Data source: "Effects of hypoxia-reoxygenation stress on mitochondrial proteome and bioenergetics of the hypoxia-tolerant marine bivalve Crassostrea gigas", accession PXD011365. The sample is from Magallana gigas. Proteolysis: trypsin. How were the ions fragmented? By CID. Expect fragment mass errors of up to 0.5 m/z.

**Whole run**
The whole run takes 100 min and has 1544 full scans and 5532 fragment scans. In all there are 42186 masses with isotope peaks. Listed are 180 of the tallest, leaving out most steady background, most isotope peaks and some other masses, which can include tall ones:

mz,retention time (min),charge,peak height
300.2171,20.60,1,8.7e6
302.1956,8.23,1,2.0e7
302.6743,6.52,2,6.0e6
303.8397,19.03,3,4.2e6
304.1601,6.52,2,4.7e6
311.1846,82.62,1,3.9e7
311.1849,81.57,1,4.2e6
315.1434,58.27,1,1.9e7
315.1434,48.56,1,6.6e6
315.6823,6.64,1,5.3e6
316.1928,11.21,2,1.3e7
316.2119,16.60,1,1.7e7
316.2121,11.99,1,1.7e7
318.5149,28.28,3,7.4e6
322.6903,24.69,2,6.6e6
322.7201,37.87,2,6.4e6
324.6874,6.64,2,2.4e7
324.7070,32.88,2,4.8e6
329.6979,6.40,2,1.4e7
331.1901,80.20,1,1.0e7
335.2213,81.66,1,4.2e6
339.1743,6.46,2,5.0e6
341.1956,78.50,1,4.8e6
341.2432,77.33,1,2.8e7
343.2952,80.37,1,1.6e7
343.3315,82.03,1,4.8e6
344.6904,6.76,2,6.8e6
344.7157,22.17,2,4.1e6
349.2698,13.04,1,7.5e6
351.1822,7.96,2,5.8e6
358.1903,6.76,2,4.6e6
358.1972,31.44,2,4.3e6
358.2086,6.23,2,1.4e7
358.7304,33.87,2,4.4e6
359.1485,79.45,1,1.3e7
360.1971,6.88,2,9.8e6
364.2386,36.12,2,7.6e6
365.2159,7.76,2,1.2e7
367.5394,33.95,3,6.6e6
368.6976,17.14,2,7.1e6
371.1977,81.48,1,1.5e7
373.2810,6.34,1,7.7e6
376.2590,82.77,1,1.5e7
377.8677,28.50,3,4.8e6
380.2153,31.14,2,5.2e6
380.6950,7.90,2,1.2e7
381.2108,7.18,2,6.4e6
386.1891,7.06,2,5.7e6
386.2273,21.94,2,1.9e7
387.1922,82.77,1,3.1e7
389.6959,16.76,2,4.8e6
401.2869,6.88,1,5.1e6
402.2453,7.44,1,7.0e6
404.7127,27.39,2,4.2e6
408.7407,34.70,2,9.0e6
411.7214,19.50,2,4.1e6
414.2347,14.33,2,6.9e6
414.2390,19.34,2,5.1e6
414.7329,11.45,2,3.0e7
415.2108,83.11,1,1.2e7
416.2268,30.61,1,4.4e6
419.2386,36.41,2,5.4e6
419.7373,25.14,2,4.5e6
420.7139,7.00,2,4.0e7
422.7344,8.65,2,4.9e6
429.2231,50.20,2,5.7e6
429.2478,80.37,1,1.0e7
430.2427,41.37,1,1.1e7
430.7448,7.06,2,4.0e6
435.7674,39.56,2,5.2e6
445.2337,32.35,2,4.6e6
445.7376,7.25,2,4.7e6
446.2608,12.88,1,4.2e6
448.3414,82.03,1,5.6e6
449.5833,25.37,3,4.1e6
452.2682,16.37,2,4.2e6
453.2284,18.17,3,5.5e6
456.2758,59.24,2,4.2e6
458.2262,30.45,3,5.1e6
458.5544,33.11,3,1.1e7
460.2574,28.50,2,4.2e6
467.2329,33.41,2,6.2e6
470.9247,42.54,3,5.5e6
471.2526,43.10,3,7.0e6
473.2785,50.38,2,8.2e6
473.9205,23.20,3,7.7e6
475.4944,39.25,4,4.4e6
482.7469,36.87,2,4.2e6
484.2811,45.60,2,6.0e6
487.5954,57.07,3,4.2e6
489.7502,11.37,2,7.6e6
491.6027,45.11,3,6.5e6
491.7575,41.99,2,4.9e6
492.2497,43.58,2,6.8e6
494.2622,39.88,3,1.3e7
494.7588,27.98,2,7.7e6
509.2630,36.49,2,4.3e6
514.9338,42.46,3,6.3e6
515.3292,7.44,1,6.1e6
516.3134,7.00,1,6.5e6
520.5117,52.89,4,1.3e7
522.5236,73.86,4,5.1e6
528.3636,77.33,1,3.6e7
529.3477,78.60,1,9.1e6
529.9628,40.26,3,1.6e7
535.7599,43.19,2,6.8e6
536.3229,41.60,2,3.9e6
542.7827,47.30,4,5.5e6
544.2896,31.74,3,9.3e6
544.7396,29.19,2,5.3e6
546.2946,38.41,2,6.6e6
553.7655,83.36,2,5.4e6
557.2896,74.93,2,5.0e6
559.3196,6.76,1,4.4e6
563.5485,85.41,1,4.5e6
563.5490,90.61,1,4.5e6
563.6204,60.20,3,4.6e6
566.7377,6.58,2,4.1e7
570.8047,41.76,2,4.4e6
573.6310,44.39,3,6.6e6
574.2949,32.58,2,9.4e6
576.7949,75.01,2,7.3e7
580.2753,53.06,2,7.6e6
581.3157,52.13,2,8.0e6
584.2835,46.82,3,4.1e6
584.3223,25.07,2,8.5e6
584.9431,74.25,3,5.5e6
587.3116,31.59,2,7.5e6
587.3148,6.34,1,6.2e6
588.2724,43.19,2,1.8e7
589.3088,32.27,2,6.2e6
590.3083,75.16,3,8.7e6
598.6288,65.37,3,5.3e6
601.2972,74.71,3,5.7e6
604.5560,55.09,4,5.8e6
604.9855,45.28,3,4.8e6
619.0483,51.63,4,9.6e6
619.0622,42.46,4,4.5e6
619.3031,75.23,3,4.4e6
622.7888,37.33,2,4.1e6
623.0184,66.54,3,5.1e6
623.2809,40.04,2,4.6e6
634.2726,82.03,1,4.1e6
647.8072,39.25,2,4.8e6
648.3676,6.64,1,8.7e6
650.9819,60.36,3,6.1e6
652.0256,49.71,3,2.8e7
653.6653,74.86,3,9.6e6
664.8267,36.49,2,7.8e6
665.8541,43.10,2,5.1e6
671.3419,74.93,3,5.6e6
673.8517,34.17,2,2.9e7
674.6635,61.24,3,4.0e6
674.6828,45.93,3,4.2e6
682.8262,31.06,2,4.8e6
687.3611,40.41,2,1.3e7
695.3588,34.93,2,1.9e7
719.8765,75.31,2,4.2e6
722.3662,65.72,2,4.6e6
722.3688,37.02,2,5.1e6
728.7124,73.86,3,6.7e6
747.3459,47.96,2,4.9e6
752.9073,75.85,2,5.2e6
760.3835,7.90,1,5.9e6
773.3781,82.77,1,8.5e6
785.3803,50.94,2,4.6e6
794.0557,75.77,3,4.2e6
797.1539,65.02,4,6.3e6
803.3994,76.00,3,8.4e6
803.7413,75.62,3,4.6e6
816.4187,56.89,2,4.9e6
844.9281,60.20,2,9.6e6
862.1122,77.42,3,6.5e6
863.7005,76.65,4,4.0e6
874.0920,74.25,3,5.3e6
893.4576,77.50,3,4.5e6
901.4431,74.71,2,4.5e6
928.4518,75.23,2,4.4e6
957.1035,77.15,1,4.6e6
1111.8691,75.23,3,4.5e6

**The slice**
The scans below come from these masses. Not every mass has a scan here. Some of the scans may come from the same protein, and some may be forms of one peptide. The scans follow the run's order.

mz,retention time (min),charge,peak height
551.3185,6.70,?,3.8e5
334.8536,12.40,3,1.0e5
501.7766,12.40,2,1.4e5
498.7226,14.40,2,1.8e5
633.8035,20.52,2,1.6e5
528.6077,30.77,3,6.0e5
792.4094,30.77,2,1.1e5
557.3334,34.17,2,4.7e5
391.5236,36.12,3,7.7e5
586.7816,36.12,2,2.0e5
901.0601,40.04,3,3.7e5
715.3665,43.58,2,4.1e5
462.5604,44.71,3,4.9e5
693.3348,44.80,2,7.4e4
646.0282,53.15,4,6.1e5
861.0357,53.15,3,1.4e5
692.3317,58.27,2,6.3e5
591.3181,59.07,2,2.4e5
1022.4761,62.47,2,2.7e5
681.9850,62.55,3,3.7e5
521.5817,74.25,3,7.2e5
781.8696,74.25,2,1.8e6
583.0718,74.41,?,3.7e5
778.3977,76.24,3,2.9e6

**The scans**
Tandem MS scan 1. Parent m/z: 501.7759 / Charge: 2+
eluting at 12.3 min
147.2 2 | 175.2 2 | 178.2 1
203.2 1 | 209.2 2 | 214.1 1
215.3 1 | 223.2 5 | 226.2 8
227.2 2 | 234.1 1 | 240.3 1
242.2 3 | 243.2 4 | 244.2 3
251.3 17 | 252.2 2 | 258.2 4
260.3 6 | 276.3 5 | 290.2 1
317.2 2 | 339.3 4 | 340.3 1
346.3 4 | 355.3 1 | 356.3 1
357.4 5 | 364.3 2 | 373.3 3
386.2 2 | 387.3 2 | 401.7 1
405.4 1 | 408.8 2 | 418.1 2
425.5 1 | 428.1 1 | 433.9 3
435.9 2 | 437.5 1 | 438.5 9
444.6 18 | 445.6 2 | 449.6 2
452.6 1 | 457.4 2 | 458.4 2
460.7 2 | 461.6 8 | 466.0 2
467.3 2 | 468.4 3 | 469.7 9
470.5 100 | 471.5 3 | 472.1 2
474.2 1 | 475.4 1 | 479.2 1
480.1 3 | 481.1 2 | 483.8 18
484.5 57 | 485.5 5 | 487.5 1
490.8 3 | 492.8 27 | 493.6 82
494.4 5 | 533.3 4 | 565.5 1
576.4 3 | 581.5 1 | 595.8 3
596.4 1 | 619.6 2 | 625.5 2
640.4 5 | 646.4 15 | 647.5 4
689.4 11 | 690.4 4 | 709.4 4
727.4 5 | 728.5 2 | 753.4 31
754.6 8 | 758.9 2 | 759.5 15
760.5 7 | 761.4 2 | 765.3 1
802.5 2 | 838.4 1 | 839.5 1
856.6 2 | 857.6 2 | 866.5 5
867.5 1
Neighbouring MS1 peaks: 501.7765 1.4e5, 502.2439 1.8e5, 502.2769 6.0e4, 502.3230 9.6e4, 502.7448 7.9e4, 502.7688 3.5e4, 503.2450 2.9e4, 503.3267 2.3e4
Ion assignments: 470.5 -> b4, 492.8 -> p-H2O++, 444.6 -> y7++, 646.4 -> y5, 759.5 -> y6, 226.2 -> b2-H2O, 760.5 -> y6 13C, 276.3 -> y2, 727.4 -> b6, 357.4 -> b3, 647.5 -> y5 13C, 533.3 -> y4, 709.4 -> b6-H2O, 339.3 -> b3-H2O, 471.5 -> b4 13C, 728.5 -> b6 13C, 387.3 -> y3-H2O, 147.2 -> y1
Call: DKLIQEEK
Estimated confidence: secure

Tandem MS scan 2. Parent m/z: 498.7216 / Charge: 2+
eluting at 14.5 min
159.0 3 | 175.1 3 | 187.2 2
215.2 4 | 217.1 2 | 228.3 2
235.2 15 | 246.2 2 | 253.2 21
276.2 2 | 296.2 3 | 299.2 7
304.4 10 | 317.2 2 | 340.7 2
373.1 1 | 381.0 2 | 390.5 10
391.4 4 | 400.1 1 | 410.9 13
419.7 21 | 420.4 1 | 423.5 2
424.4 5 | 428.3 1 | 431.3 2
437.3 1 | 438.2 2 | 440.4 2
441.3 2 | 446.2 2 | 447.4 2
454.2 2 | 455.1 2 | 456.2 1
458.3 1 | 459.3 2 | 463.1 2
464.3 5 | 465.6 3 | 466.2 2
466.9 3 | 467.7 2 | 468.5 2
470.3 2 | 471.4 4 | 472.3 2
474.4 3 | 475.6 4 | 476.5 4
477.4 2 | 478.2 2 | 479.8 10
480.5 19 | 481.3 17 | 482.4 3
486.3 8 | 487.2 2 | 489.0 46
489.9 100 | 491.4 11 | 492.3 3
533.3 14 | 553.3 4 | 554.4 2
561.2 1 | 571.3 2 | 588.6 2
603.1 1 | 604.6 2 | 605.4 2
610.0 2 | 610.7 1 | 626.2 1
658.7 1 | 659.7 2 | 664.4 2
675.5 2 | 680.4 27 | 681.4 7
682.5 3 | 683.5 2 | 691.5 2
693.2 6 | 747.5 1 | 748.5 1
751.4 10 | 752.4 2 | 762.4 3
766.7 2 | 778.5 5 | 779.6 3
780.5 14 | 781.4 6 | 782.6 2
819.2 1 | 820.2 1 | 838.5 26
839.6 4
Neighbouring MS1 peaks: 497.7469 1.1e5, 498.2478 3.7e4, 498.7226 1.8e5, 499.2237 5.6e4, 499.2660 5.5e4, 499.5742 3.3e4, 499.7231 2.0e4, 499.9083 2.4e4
Ion assignments: 489.9 -> p-H2O++, 680.4 -> y5, 838.5 -> y7, 419.7 -> y7++, 533.3 -> y4, 410.9 -> y7-H2O++, 751.4 -> y6, 304.4 -> y2, 681.4 -> y5 13C, 299.2 -> b4-H2O, 464.3 -> b5, 839.6 -> y7 13C, 175.1 -> y1, 246.2 -> b3, 752.4 -> y6 13C
Call: SASAFNDER
Estimated confidence: secure

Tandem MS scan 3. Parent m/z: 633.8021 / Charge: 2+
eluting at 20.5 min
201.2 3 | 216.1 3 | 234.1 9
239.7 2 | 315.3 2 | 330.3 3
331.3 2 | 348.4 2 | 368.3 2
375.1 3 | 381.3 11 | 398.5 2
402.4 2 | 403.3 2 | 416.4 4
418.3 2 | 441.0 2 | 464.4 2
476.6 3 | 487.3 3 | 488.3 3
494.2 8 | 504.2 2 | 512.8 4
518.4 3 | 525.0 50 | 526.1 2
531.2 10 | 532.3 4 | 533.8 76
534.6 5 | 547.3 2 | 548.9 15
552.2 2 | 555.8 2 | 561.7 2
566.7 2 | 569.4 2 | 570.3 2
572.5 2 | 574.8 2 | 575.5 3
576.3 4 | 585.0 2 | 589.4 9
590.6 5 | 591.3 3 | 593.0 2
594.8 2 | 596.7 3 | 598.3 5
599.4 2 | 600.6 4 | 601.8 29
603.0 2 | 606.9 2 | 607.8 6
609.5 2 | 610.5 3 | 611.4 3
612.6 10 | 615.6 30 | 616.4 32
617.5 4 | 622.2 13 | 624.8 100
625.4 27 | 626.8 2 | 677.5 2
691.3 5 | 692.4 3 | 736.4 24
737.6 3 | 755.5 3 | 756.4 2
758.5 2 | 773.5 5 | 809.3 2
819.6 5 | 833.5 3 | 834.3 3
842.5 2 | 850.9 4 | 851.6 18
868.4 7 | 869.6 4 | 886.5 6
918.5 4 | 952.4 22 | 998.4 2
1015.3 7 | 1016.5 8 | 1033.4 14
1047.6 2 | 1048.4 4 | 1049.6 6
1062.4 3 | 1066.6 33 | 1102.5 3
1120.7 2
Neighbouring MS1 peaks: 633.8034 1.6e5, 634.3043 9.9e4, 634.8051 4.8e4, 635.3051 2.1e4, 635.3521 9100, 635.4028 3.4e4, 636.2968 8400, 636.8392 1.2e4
Ion assignments: 624.8 -> p-H2O++, 533.8 -> y9++, 525.0 -> y9-H2O++, 1066.6 -> y9, 736.4 -> y6, 952.4 -> y8, 851.6 -> y7, 1033.4 -> b9, 622.2 -> y5, 381.3 -> y3, 531.2 -> b5, 234.1 -> y2, 494.2 -> y4, 1016.5 -> b9-NH3, 868.4 -> b8-H2O, 886.5 -> b8, 773.5 -> b7, 532.3 -> b5 13C, 869.6 -> b8-H2O 13C, 1048.4 -> y9-H2O, 1102.5 -> b10-H2O, 201.2 -> b2, 216.1 -> y2-H2O, 833.5 -> y7-H2O
Call: SINTDNQLM[Oxidation]SK
Estimated confidence: secure

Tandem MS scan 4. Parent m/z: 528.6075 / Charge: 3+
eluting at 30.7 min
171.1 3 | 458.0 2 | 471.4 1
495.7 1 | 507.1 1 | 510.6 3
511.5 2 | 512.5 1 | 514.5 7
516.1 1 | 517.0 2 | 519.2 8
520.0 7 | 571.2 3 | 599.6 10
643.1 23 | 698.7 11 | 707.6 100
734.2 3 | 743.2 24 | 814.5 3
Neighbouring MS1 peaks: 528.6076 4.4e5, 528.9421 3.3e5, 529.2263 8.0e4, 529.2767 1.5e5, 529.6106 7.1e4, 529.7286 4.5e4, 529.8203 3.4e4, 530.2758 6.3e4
Ion assignments: 707.6 -> y12++, 743.2 -> y13++, 643.1 -> y11++, 698.7 -> y12-H2O++ or y12-NH3++, 599.6 -> y10++, 571.2 -> y9++, 171.1 -> b2, 458.0 -> y7++
Call: VAESGILENNPERR
Estimated confidence: secure

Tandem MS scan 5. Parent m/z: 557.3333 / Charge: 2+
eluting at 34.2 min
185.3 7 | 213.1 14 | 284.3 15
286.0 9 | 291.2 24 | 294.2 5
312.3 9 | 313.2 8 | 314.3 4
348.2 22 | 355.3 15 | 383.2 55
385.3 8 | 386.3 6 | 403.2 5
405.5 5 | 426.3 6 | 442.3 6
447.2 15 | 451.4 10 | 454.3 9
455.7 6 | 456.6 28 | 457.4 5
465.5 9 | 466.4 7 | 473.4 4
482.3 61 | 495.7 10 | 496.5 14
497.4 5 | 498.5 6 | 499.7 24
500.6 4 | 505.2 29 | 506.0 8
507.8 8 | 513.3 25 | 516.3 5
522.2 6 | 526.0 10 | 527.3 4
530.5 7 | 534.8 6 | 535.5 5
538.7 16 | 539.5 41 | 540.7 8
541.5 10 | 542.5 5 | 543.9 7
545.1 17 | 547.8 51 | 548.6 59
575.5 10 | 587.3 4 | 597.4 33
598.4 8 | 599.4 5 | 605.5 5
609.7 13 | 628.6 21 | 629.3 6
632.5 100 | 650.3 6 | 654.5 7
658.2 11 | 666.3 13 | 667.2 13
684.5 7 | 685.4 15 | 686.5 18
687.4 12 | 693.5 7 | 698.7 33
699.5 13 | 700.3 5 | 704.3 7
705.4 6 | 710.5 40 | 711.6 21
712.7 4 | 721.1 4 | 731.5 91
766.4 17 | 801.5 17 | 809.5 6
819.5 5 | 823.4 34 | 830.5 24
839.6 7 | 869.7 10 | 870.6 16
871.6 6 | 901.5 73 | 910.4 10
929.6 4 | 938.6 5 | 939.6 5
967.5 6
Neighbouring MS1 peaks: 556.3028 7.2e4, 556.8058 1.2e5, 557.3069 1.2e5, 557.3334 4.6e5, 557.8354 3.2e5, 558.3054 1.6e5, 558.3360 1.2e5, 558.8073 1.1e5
Ion assignments: 632.5 -> y7, 731.5 -> y8, 901.5 -> y10, 482.3 -> b5, 548.6 -> p-H2O++, 383.2 -> b4, 539.5 -> b6, 823.4 -> b9, 291.2 -> y3, 830.5 -> y9, 348.2 -> y4, 766.4 -> b8, 355.3 -> a4, 447.2 -> y5, 284.3 -> b3, 213.1 -> b2, 667.2 -> b7, 451.4 -> y10++, 575.5 -> y6, 910.4 -> b10, 454.3 -> a5, 185.3 -> a2, 967.5 -> b11, 650.3 -> b7-NH3
Call: LVAVVGQVGSGK
Estimated confidence: secure

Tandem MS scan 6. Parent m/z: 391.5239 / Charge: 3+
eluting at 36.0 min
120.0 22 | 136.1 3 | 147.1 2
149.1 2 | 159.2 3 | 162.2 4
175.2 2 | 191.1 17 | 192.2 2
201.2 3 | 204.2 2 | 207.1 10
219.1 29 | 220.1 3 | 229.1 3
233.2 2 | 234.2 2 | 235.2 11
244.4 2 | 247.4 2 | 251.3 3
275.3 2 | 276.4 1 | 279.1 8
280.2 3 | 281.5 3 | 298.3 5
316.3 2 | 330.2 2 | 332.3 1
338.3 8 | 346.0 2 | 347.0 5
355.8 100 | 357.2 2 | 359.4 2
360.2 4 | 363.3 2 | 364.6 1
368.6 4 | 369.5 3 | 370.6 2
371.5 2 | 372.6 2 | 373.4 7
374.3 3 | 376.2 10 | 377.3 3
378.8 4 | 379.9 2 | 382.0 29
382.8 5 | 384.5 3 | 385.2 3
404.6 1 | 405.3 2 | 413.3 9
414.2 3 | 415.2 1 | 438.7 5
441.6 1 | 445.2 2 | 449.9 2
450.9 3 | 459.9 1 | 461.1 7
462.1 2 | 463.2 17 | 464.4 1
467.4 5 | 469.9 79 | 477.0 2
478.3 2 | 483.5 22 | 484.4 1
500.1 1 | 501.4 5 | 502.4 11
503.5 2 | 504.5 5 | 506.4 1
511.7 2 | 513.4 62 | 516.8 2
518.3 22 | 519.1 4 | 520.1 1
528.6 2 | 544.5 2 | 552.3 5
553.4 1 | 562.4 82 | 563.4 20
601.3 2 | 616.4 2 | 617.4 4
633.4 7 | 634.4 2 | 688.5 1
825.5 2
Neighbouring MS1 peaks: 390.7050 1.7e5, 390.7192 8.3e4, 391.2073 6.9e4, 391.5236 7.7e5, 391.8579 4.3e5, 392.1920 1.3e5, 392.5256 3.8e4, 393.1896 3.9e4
Ion assignments: 355.8 -> y5++, 469.9 -> y7++, 513.4 -> y8++, 120.0 -> imm. F, 463.2 -> b4, 235.2 -> b2, 207.1 -> a2, 413.3 -> y6++, 338.3 -> y2, 298.3 -> y4++, 467.4 -> y3, 136.1 -> imm. Y, 175.2 -> y1, 464.4 -> b4 13C
Call: FSIDDKEYR
Estimated confidence: secure

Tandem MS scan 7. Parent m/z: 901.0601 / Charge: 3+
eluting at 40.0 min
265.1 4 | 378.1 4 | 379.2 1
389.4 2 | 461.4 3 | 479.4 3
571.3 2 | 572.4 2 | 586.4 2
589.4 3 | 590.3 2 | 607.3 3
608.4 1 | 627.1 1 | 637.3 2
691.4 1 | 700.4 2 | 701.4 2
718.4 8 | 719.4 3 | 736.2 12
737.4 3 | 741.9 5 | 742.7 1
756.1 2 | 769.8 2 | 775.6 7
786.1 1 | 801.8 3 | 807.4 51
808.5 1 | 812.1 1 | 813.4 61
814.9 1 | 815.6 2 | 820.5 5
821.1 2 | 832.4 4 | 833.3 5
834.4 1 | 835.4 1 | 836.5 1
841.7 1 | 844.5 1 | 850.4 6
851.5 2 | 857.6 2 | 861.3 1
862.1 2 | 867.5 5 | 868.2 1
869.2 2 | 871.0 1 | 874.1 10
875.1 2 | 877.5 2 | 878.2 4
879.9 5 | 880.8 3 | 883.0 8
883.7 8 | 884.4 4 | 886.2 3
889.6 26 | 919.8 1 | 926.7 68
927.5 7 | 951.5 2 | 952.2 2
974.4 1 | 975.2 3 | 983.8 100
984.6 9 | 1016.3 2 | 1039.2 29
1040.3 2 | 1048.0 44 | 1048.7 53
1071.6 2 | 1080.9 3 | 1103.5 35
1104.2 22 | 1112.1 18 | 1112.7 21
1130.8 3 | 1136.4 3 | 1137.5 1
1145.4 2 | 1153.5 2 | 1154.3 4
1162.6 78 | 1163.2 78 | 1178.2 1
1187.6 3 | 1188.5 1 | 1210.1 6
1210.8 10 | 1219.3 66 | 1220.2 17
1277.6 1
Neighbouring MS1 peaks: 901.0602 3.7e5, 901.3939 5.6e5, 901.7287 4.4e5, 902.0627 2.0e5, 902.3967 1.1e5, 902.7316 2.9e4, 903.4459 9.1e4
Ion assignments: 983.8 -> y16++, 1162.6 -> y19++, 926.7 -> y15++, 1219.3 -> y20++, 813.4 -> y20+++, 1048.0 -> y17++, 1039.2 -> y17-H2O++, 1112.1 -> y18++, 736.2 -> b6, 718.4 -> b6-H2O, 850.4 -> b7, 820.5 -> y13++, 833.3 -> b7-NH3, 832.4 -> b7-H2O, 265.1 -> b2, 378.1 -> b3, 607.3 -> b5, 479.4 -> b4, 589.4 -> b5-H2O, 719.4 -> b6-H2O 13C, 737.4 -> b6 13C, 851.5 -> b7 13C, 834.4 -> b7-NH3 13C, 379.2 -> b3 13C, 608.4 -> b5 13C
Call: TYLTQENPDEEEDEEIEQM[Oxidation]KSK
Estimated confidence: secure

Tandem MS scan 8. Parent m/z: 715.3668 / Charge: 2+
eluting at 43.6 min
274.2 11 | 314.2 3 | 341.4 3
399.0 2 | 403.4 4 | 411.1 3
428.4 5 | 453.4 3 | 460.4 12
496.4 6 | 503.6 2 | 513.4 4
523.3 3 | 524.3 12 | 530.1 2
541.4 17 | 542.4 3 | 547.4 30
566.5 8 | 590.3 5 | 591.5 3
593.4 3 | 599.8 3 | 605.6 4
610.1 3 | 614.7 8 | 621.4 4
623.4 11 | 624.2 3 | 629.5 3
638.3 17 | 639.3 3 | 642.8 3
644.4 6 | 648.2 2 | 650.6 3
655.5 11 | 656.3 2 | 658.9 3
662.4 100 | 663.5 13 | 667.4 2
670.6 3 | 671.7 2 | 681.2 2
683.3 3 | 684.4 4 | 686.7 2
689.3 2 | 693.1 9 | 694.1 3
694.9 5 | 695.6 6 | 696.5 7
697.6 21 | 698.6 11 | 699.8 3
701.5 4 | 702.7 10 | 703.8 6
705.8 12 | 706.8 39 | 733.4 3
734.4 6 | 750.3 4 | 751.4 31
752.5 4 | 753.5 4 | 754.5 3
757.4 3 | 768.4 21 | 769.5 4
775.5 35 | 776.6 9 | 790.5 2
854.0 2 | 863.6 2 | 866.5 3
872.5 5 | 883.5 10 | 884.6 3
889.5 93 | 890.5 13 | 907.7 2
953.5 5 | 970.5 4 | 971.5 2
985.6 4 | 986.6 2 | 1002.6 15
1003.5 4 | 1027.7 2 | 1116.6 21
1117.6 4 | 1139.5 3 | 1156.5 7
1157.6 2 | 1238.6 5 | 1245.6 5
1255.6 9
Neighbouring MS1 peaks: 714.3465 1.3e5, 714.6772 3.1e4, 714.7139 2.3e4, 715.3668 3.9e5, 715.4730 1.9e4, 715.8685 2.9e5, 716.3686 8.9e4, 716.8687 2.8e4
Ion assignments: 662.4 -> y6, 889.5 -> y8, 706.8 -> p-H2O++, 775.5 -> y7, 751.4 -> b7-NH3, 547.4 -> y5, 768.4 -> b7, 1116.6 -> y10, 638.3 -> b6-NH3, 541.4 -> b5, 1002.6 -> y9, 890.5 -> y8 13C, 663.5 -> y6 13C, 524.3 -> b5-NH3, 460.4 -> y4, 274.2 -> y2, 655.5 -> b6, 623.4 -> y11++, 883.5 -> b8, 776.6 -> y7 13C, 1255.6 -> b12, 644.4 -> y6-H2O, 1245.6 -> y11, 953.5 -> b9-NH3, 428.4 -> b4, 1238.6 -> b12-NH3, 769.5 -> b7 13C, 1003.5 -> y9 13C, 985.6 -> y9-NH3, 752.5 -> b7-NH3 13C, 513.4 -> a5, 970.5 -> b9, 1117.6 -> y10 13C, 403.4 -> y3, 866.5 -> b8-NH3, 757.4 -> y7-H2O, 314.2 -> b3, 542.4 -> b5 13C, 639.3 -> b6-NH3 13C, 523.3 -> b5-H2O, 884.6 -> b8 13C, 971.5 -> b9 13C, 1027.7 -> b10, 986.6 -> y9-NH3 13C, 656.3 -> b6 13C
Call: LAENLNIDSGEVR
Estimated confidence: secure

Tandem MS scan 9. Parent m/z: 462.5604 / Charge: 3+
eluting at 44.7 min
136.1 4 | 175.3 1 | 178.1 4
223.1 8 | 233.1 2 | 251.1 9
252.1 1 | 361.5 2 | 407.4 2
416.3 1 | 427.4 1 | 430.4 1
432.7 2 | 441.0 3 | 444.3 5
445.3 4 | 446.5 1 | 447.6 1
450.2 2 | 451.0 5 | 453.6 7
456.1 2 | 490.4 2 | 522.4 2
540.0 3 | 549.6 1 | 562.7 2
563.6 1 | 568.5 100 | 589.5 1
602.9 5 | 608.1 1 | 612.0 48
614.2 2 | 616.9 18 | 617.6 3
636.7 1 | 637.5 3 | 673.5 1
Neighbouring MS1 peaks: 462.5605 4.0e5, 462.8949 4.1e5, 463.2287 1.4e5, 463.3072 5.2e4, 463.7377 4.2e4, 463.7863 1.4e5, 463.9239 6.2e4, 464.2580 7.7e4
Ion assignments: 568.5 -> y10++, 612.0 -> y11++, 251.1 -> b2, 223.1 -> a2, 602.9 -> y11-H2O++, 637.5 -> y5, 540.0 -> y9++, 432.7 -> b8++
Call: YSGGREVDDFLK
Estimated confidence: secure

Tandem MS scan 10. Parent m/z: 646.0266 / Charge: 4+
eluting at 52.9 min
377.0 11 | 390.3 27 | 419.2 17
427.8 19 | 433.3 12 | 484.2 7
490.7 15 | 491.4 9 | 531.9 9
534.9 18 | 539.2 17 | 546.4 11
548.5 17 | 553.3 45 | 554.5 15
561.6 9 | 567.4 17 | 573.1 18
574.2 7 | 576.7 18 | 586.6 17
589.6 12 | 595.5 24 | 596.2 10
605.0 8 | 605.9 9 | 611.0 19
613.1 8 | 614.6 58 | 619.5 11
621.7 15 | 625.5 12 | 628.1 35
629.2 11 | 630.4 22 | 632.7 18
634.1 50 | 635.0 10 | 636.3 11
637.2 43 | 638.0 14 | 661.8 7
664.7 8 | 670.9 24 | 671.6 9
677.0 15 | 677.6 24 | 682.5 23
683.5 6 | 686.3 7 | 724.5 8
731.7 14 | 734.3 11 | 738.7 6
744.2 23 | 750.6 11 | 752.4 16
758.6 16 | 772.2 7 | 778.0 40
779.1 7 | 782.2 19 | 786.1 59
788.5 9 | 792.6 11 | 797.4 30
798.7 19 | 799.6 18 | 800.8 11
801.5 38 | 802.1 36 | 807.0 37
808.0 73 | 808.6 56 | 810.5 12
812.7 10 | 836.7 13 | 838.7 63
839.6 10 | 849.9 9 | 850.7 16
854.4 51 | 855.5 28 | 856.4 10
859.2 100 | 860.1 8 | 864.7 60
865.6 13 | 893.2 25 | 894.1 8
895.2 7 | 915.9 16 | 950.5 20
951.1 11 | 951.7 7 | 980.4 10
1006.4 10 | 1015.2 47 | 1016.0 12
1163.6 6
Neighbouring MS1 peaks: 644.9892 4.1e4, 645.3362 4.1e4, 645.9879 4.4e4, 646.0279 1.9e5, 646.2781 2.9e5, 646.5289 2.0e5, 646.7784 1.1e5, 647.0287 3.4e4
Ion assignments: 859.2 -> y14++, 808.0 -> b13++, 864.7 -> b14++, 854.4 -> y7, 634.1 -> b16+++, 1015.2 -> b17++, 553.3 -> y4, 637.2 -> b5, 778.0 -> y19+++, 801.5 -> y13++, 807.0 -> y20+++, 797.4 -> y6, 855.5 -> y7 13C, 390.3 -> y3, 893.2 -> b15++, 682.5 -> y5, 744.2 -> y12++, 950.5 -> b16++ or y8-NH3, 548.5 -> b9++, 752.4 -> b6, 554.5 -> y4 13C, 621.7 -> b10++, 433.3 -> b7++, 750.6 -> b12++ or b19+++, 980.4 -> b8, 605.9 -> y10++, 484.2 -> y8++, 683.5 -> y5 13C
Call: YSKEEDLDDM[Oxidation]EKDLGDEYGWK
Estimated confidence: secure

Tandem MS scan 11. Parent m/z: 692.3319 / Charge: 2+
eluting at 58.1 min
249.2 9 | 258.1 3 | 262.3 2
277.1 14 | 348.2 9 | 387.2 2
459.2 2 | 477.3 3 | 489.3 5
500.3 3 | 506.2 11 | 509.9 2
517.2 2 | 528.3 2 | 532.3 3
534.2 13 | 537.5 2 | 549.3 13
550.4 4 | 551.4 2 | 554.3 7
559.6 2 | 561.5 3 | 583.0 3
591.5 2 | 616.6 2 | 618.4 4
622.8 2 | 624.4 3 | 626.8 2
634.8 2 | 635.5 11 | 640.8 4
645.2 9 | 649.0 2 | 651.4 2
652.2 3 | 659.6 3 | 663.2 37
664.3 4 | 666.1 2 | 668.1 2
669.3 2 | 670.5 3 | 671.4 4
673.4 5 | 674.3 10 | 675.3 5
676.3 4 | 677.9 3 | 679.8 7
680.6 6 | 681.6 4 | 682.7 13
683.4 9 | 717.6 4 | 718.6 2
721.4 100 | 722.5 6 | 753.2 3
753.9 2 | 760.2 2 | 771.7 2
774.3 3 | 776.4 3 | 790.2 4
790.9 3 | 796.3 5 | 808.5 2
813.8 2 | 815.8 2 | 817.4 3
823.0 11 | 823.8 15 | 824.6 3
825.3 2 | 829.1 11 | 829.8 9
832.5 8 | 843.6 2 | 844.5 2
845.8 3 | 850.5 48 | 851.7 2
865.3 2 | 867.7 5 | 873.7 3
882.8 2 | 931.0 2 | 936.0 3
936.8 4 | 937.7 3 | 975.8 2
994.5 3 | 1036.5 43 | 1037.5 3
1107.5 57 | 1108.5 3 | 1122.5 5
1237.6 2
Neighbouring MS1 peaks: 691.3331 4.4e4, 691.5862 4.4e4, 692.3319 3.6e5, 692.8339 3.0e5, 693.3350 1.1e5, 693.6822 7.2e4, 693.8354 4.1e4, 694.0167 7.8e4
Ion assignments: 721.4 -> y6, 1107.5 -> y9, 850.5 -> y7, 1036.5 -> y8, 663.2 -> b5, 277.1 -> b2, 534.2 -> b4, 506.2 -> a4, 683.4 -> p-H2O++, 348.2 -> b3, 645.2 -> b5-H2O, 249.2 -> a2, 832.5 -> y7-H2O, 722.5 -> y6 13C, 1122.5 -> b9, 664.3 -> b5 13C, 1108.5 -> y9 13C, 1037.5 -> y8 13C, 994.5 -> b8, 1237.6 -> b10
Call: LYAWEPSFQDK
Estimated confidence: secure

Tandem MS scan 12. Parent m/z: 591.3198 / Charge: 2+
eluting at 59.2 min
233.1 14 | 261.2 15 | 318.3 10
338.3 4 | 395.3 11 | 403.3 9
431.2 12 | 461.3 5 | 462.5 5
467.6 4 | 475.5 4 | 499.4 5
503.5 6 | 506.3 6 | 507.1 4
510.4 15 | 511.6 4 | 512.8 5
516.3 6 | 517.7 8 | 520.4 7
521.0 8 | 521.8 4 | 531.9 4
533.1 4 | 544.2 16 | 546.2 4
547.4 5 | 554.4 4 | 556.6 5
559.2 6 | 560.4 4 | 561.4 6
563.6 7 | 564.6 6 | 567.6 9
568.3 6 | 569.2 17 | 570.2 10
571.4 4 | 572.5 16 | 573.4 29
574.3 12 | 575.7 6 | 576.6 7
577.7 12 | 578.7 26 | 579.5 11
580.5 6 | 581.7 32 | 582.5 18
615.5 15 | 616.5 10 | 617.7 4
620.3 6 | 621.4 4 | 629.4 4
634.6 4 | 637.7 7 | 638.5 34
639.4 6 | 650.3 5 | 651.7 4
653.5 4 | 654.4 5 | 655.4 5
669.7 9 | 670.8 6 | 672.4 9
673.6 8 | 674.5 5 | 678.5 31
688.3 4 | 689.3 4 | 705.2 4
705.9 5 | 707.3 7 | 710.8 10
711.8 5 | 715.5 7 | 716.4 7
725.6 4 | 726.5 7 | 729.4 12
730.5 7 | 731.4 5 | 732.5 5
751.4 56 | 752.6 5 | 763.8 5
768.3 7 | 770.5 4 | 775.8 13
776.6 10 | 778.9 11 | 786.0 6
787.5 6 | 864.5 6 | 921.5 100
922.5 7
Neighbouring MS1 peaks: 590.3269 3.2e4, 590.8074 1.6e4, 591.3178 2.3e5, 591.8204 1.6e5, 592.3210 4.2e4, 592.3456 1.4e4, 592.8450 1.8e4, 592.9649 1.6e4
Ion assignments: 921.5 -> y8, 751.4 -> y6, 638.5 -> y5, 544.2 -> b5, 261.2 -> b2, 510.4 -> y4, 233.1 -> a2, 431.2 -> b4, 395.3 -> y3, 318.3 -> b3, 672.4 -> b6, 403.3 -> a4, 922.5 -> y8 13C, 864.5 -> y7, 787.5 -> b7, 639.4 -> y5 13C, 752.6 -> y6 13C, 770.5 -> b7-NH3, 338.3 -> y2
Call: FIGLLQDGYR
Estimated confidence: secure

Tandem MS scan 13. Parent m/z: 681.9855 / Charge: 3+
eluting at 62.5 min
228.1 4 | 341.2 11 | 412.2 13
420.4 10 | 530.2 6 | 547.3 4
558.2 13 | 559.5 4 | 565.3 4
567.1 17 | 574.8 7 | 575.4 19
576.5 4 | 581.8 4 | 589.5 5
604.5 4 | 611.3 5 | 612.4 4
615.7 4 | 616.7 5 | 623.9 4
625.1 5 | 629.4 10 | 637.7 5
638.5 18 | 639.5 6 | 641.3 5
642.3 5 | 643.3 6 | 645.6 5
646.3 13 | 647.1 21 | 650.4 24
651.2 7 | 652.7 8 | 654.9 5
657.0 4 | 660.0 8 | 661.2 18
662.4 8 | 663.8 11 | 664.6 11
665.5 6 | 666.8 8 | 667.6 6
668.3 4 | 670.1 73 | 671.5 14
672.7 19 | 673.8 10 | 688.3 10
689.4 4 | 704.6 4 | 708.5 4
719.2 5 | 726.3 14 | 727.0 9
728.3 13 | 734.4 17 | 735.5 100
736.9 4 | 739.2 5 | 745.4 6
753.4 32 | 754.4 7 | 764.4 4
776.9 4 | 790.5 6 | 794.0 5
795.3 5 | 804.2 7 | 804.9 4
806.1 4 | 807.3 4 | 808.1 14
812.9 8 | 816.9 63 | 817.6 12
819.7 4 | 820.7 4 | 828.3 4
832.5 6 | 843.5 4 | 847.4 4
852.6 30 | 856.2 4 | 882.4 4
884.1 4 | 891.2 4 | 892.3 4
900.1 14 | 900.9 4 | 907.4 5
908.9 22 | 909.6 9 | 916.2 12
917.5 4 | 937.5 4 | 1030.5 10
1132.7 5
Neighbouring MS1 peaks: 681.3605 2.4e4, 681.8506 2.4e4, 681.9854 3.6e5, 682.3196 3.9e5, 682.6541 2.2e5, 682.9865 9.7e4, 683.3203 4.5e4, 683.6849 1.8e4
Ion assignments: 735.5 -> y14++, 816.9 -> y15++, 753.4 -> y7, 852.6 -> y16++, 650.4 -> y12++, 908.9 -> y17++, 575.4 -> b5, 638.5 -> y6, 567.1 -> y5, 726.3 -> y14-H2O++, 671.5 -> b6-NH3, 900.1 -> b17++ or y17-H2O++, 412.2 -> b4, 646.3 -> b12++, 558.2 -> b5-NH3, 916.2 -> y8, 341.2 -> b3, 420.4 -> y4, 688.3 -> b6, 1030.5 -> y9, 812.9 -> b15++, 754.4 -> y7 13C, 745.4 -> b7, 639.5 -> y6 13C, 576.5 -> b5 13C, 689.4 -> b6 13C
Call: NLLAYIGPGDNYDAM[Oxidation]SSAR
Estimated confidence: secure

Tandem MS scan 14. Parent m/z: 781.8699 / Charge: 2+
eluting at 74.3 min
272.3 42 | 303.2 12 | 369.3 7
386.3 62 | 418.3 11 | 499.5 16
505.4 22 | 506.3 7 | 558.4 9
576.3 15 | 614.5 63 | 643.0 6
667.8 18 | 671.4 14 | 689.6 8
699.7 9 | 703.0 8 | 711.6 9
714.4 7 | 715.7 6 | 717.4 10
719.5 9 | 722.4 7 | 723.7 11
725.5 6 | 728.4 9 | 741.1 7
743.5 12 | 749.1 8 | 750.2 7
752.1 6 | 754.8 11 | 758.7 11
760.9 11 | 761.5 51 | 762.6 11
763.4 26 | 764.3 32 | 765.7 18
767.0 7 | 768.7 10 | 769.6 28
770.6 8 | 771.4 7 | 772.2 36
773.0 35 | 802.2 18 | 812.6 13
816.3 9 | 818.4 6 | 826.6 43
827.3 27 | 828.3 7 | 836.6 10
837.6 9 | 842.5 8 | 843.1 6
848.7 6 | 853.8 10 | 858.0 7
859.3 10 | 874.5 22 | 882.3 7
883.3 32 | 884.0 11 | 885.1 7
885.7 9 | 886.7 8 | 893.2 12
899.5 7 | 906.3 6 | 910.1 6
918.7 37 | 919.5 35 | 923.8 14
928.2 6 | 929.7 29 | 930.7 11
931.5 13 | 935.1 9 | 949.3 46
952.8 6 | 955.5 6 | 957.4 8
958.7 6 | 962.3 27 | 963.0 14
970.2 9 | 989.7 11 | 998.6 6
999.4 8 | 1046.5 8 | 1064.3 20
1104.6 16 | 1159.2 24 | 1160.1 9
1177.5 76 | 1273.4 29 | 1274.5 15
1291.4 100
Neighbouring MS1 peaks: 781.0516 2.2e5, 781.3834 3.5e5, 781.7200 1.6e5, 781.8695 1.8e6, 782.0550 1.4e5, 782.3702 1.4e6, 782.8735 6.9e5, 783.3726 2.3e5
Ion assignments: 1291.4 -> b11, 1177.5 -> b10, 614.5 -> y5, 386.3 -> y3, 761.5 -> y6, 949.3 -> b8, 272.3 -> y2, 1273.4 -> b11-H2O, 874.5 -> y7, 1064.3 -> b9, 667.8 -> y11++, 802.2 -> b7, 1104.6 -> y9, 499.5 -> y4, 1274.5 -> b11-H2O 13C, 671.4 -> b6-H2O, 931.5 -> b8-H2O, 762.6 -> y6 13C, 989.7 -> y8, 1046.5 -> b9-H2O
Call: DLTEDDLFDLNPR
Estimated confidence: secure

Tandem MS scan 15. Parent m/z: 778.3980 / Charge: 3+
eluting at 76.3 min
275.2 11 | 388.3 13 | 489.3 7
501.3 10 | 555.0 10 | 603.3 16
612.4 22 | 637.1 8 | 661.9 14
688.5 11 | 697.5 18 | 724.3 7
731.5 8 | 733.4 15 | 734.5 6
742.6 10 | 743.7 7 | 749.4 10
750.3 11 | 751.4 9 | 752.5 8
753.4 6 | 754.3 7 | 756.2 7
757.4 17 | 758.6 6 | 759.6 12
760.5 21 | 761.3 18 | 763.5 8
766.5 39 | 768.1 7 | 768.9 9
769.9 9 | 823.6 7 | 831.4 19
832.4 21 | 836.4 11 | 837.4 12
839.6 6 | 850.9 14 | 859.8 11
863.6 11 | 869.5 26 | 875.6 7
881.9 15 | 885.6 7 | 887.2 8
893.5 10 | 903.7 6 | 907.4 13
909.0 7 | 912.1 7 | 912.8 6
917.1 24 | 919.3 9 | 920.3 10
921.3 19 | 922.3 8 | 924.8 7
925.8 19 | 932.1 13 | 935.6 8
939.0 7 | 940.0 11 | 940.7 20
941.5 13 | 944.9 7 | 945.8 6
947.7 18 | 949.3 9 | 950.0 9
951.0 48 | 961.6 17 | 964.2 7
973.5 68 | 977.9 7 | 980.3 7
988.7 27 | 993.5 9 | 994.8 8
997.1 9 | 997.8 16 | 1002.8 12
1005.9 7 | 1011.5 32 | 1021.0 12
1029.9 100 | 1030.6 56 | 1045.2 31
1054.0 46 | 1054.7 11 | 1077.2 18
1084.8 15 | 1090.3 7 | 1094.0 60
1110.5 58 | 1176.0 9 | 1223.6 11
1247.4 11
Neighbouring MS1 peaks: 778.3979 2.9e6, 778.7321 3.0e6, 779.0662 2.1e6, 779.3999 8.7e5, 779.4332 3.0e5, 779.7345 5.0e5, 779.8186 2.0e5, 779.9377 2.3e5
Ion assignments: 1029.9 -> b19++, 973.5 -> b18++, 1094.0 -> b20++, 1110.5 -> y20++ or b11, 1054.0 -> y19++, 1011.5 -> b10, 1045.2 -> y19-H2O++, 869.5 -> b8, 917.1 -> b17++, 612.4 -> y10++, 832.4 -> y7, 940.7 -> b9 or y17++, 697.5 -> y12++ or b6, 961.6 -> y8, 997.8 -> y18++, 661.9 -> y11++, 388.3 -> y3, 859.8 -> b16++, 750.3 -> b7-H2O, 275.2 -> y2, 1223.6 -> y10, 501.3 -> y4, 731.5 -> y6
Call: ILILDEATAAVDM[Oxidation]ETDDLIQK
Estimated confidence: secure

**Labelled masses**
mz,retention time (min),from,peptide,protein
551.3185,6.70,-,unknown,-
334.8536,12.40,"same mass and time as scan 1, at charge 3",DKLIQEEK,ABC-type glutathione-S-conjugate transporter (A0A8W8KS48)
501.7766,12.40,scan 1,DKLIQEEK,ABC-type glutathione-S-conjugate transporter (A0A8W8KS48)
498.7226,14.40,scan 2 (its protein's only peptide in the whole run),SASAFNDER,Myosin-Id (A0A8W8MGZ1) (rests on one peptide)
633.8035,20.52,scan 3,SINTDNQLM[Oxidation]SK,Poly [ADP-ribose] polymerase (A0A8W8I2B4)
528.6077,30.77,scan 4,VAESGILENNPERR,LIM domain and actin-binding protein 1 (K1QT91)
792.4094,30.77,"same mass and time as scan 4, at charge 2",VAESGILENNPERR,LIM domain and actin-binding protein 1 (K1QT91)
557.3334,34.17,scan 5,LVAVVGQVGSGK,ABC-type glutathione-S-conjugate transporter (A0A8W8KS48)
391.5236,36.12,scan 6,FSIDDKEYR,Collagen alpha-3(VI) chain (A0A8W8KTL2)
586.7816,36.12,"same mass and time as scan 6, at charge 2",FSIDDKEYR,Collagen alpha-3(VI) chain (A0A8W8KTL2)
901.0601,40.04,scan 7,TYLTQENPDEEEDEEIEQM[Oxidation]KSK,ABC-type glutathione-S-conjugate transporter (A0A8W8KS48)
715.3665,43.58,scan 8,LAENLNIDSGEVR,Collagen alpha-3(VI) chain (A0A8W8KTL2)
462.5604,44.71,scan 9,YSGGREVDDFLK,Protein disulfide-isomerase (A0A8W8I1E8)
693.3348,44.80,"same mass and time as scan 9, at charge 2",YSGGREVDDFLK,Protein disulfide-isomerase (A0A8W8I1E8)
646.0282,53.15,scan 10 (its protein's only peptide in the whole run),YSKEEDLDDM[Oxidation]EKDLGDEYGWK,Transmembrane 9 superfamily member (K1PSA1) (rests on one peptide)
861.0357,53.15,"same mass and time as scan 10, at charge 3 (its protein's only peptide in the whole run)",YSKEEDLDDM[Oxidation]EKDLGDEYGWK,Transmembrane 9 superfamily member (K1PSA1) (rests on one peptide)
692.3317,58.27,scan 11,LYAWEPSFQDK,ABC-type glutathione-S-conjugate transporter (A0A8W8KS48)
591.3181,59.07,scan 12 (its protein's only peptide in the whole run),FIGLLQDGYR,receptor protein-tyrosine kinase (A0A8W8LMA4) (rests on one peptide)
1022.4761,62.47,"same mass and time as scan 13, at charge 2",NLLAYIGPGDNYDAM[Oxidation]SSAR,Metabotropic glutamate receptor 2 (K1QQK5)
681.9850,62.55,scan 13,NLLAYIGPGDNYDAM[Oxidation]SSAR,Metabotropic glutamate receptor 2 (K1QQK5)
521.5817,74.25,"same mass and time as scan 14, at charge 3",DLTEDDLFDLNPR,ABC-type glutathione-S-conjugate transporter (A0A8W8KS48)
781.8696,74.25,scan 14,DLTEDDLFDLNPR,ABC-type glutathione-S-conjugate transporter (A0A8W8KS48)
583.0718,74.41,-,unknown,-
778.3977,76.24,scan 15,ILILDEATAAVDM[Oxidation]ETDDLIQK,ABC-type glutathione-S-conjugate transporter (A0A8W8KS48)

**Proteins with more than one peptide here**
- Scans 1, 5, 7, 11, 14 and 15: 6 peptides of ABC-type glutathione-S-conjugate transporter (A0A8W8KS48, Magallana gigas). These scans cover residues 234-246, 537-547, 689-700, 884-905, 972-979 and 1484-1504 of its 1566 residues.
- Scans 6 and 8: 2 peptides of Collagen alpha-3(VI) chain (A0A8W8KTL2, Magallana gigas). These scans cover residues 2278-2286 and 6024-6036 of its 7318 residues.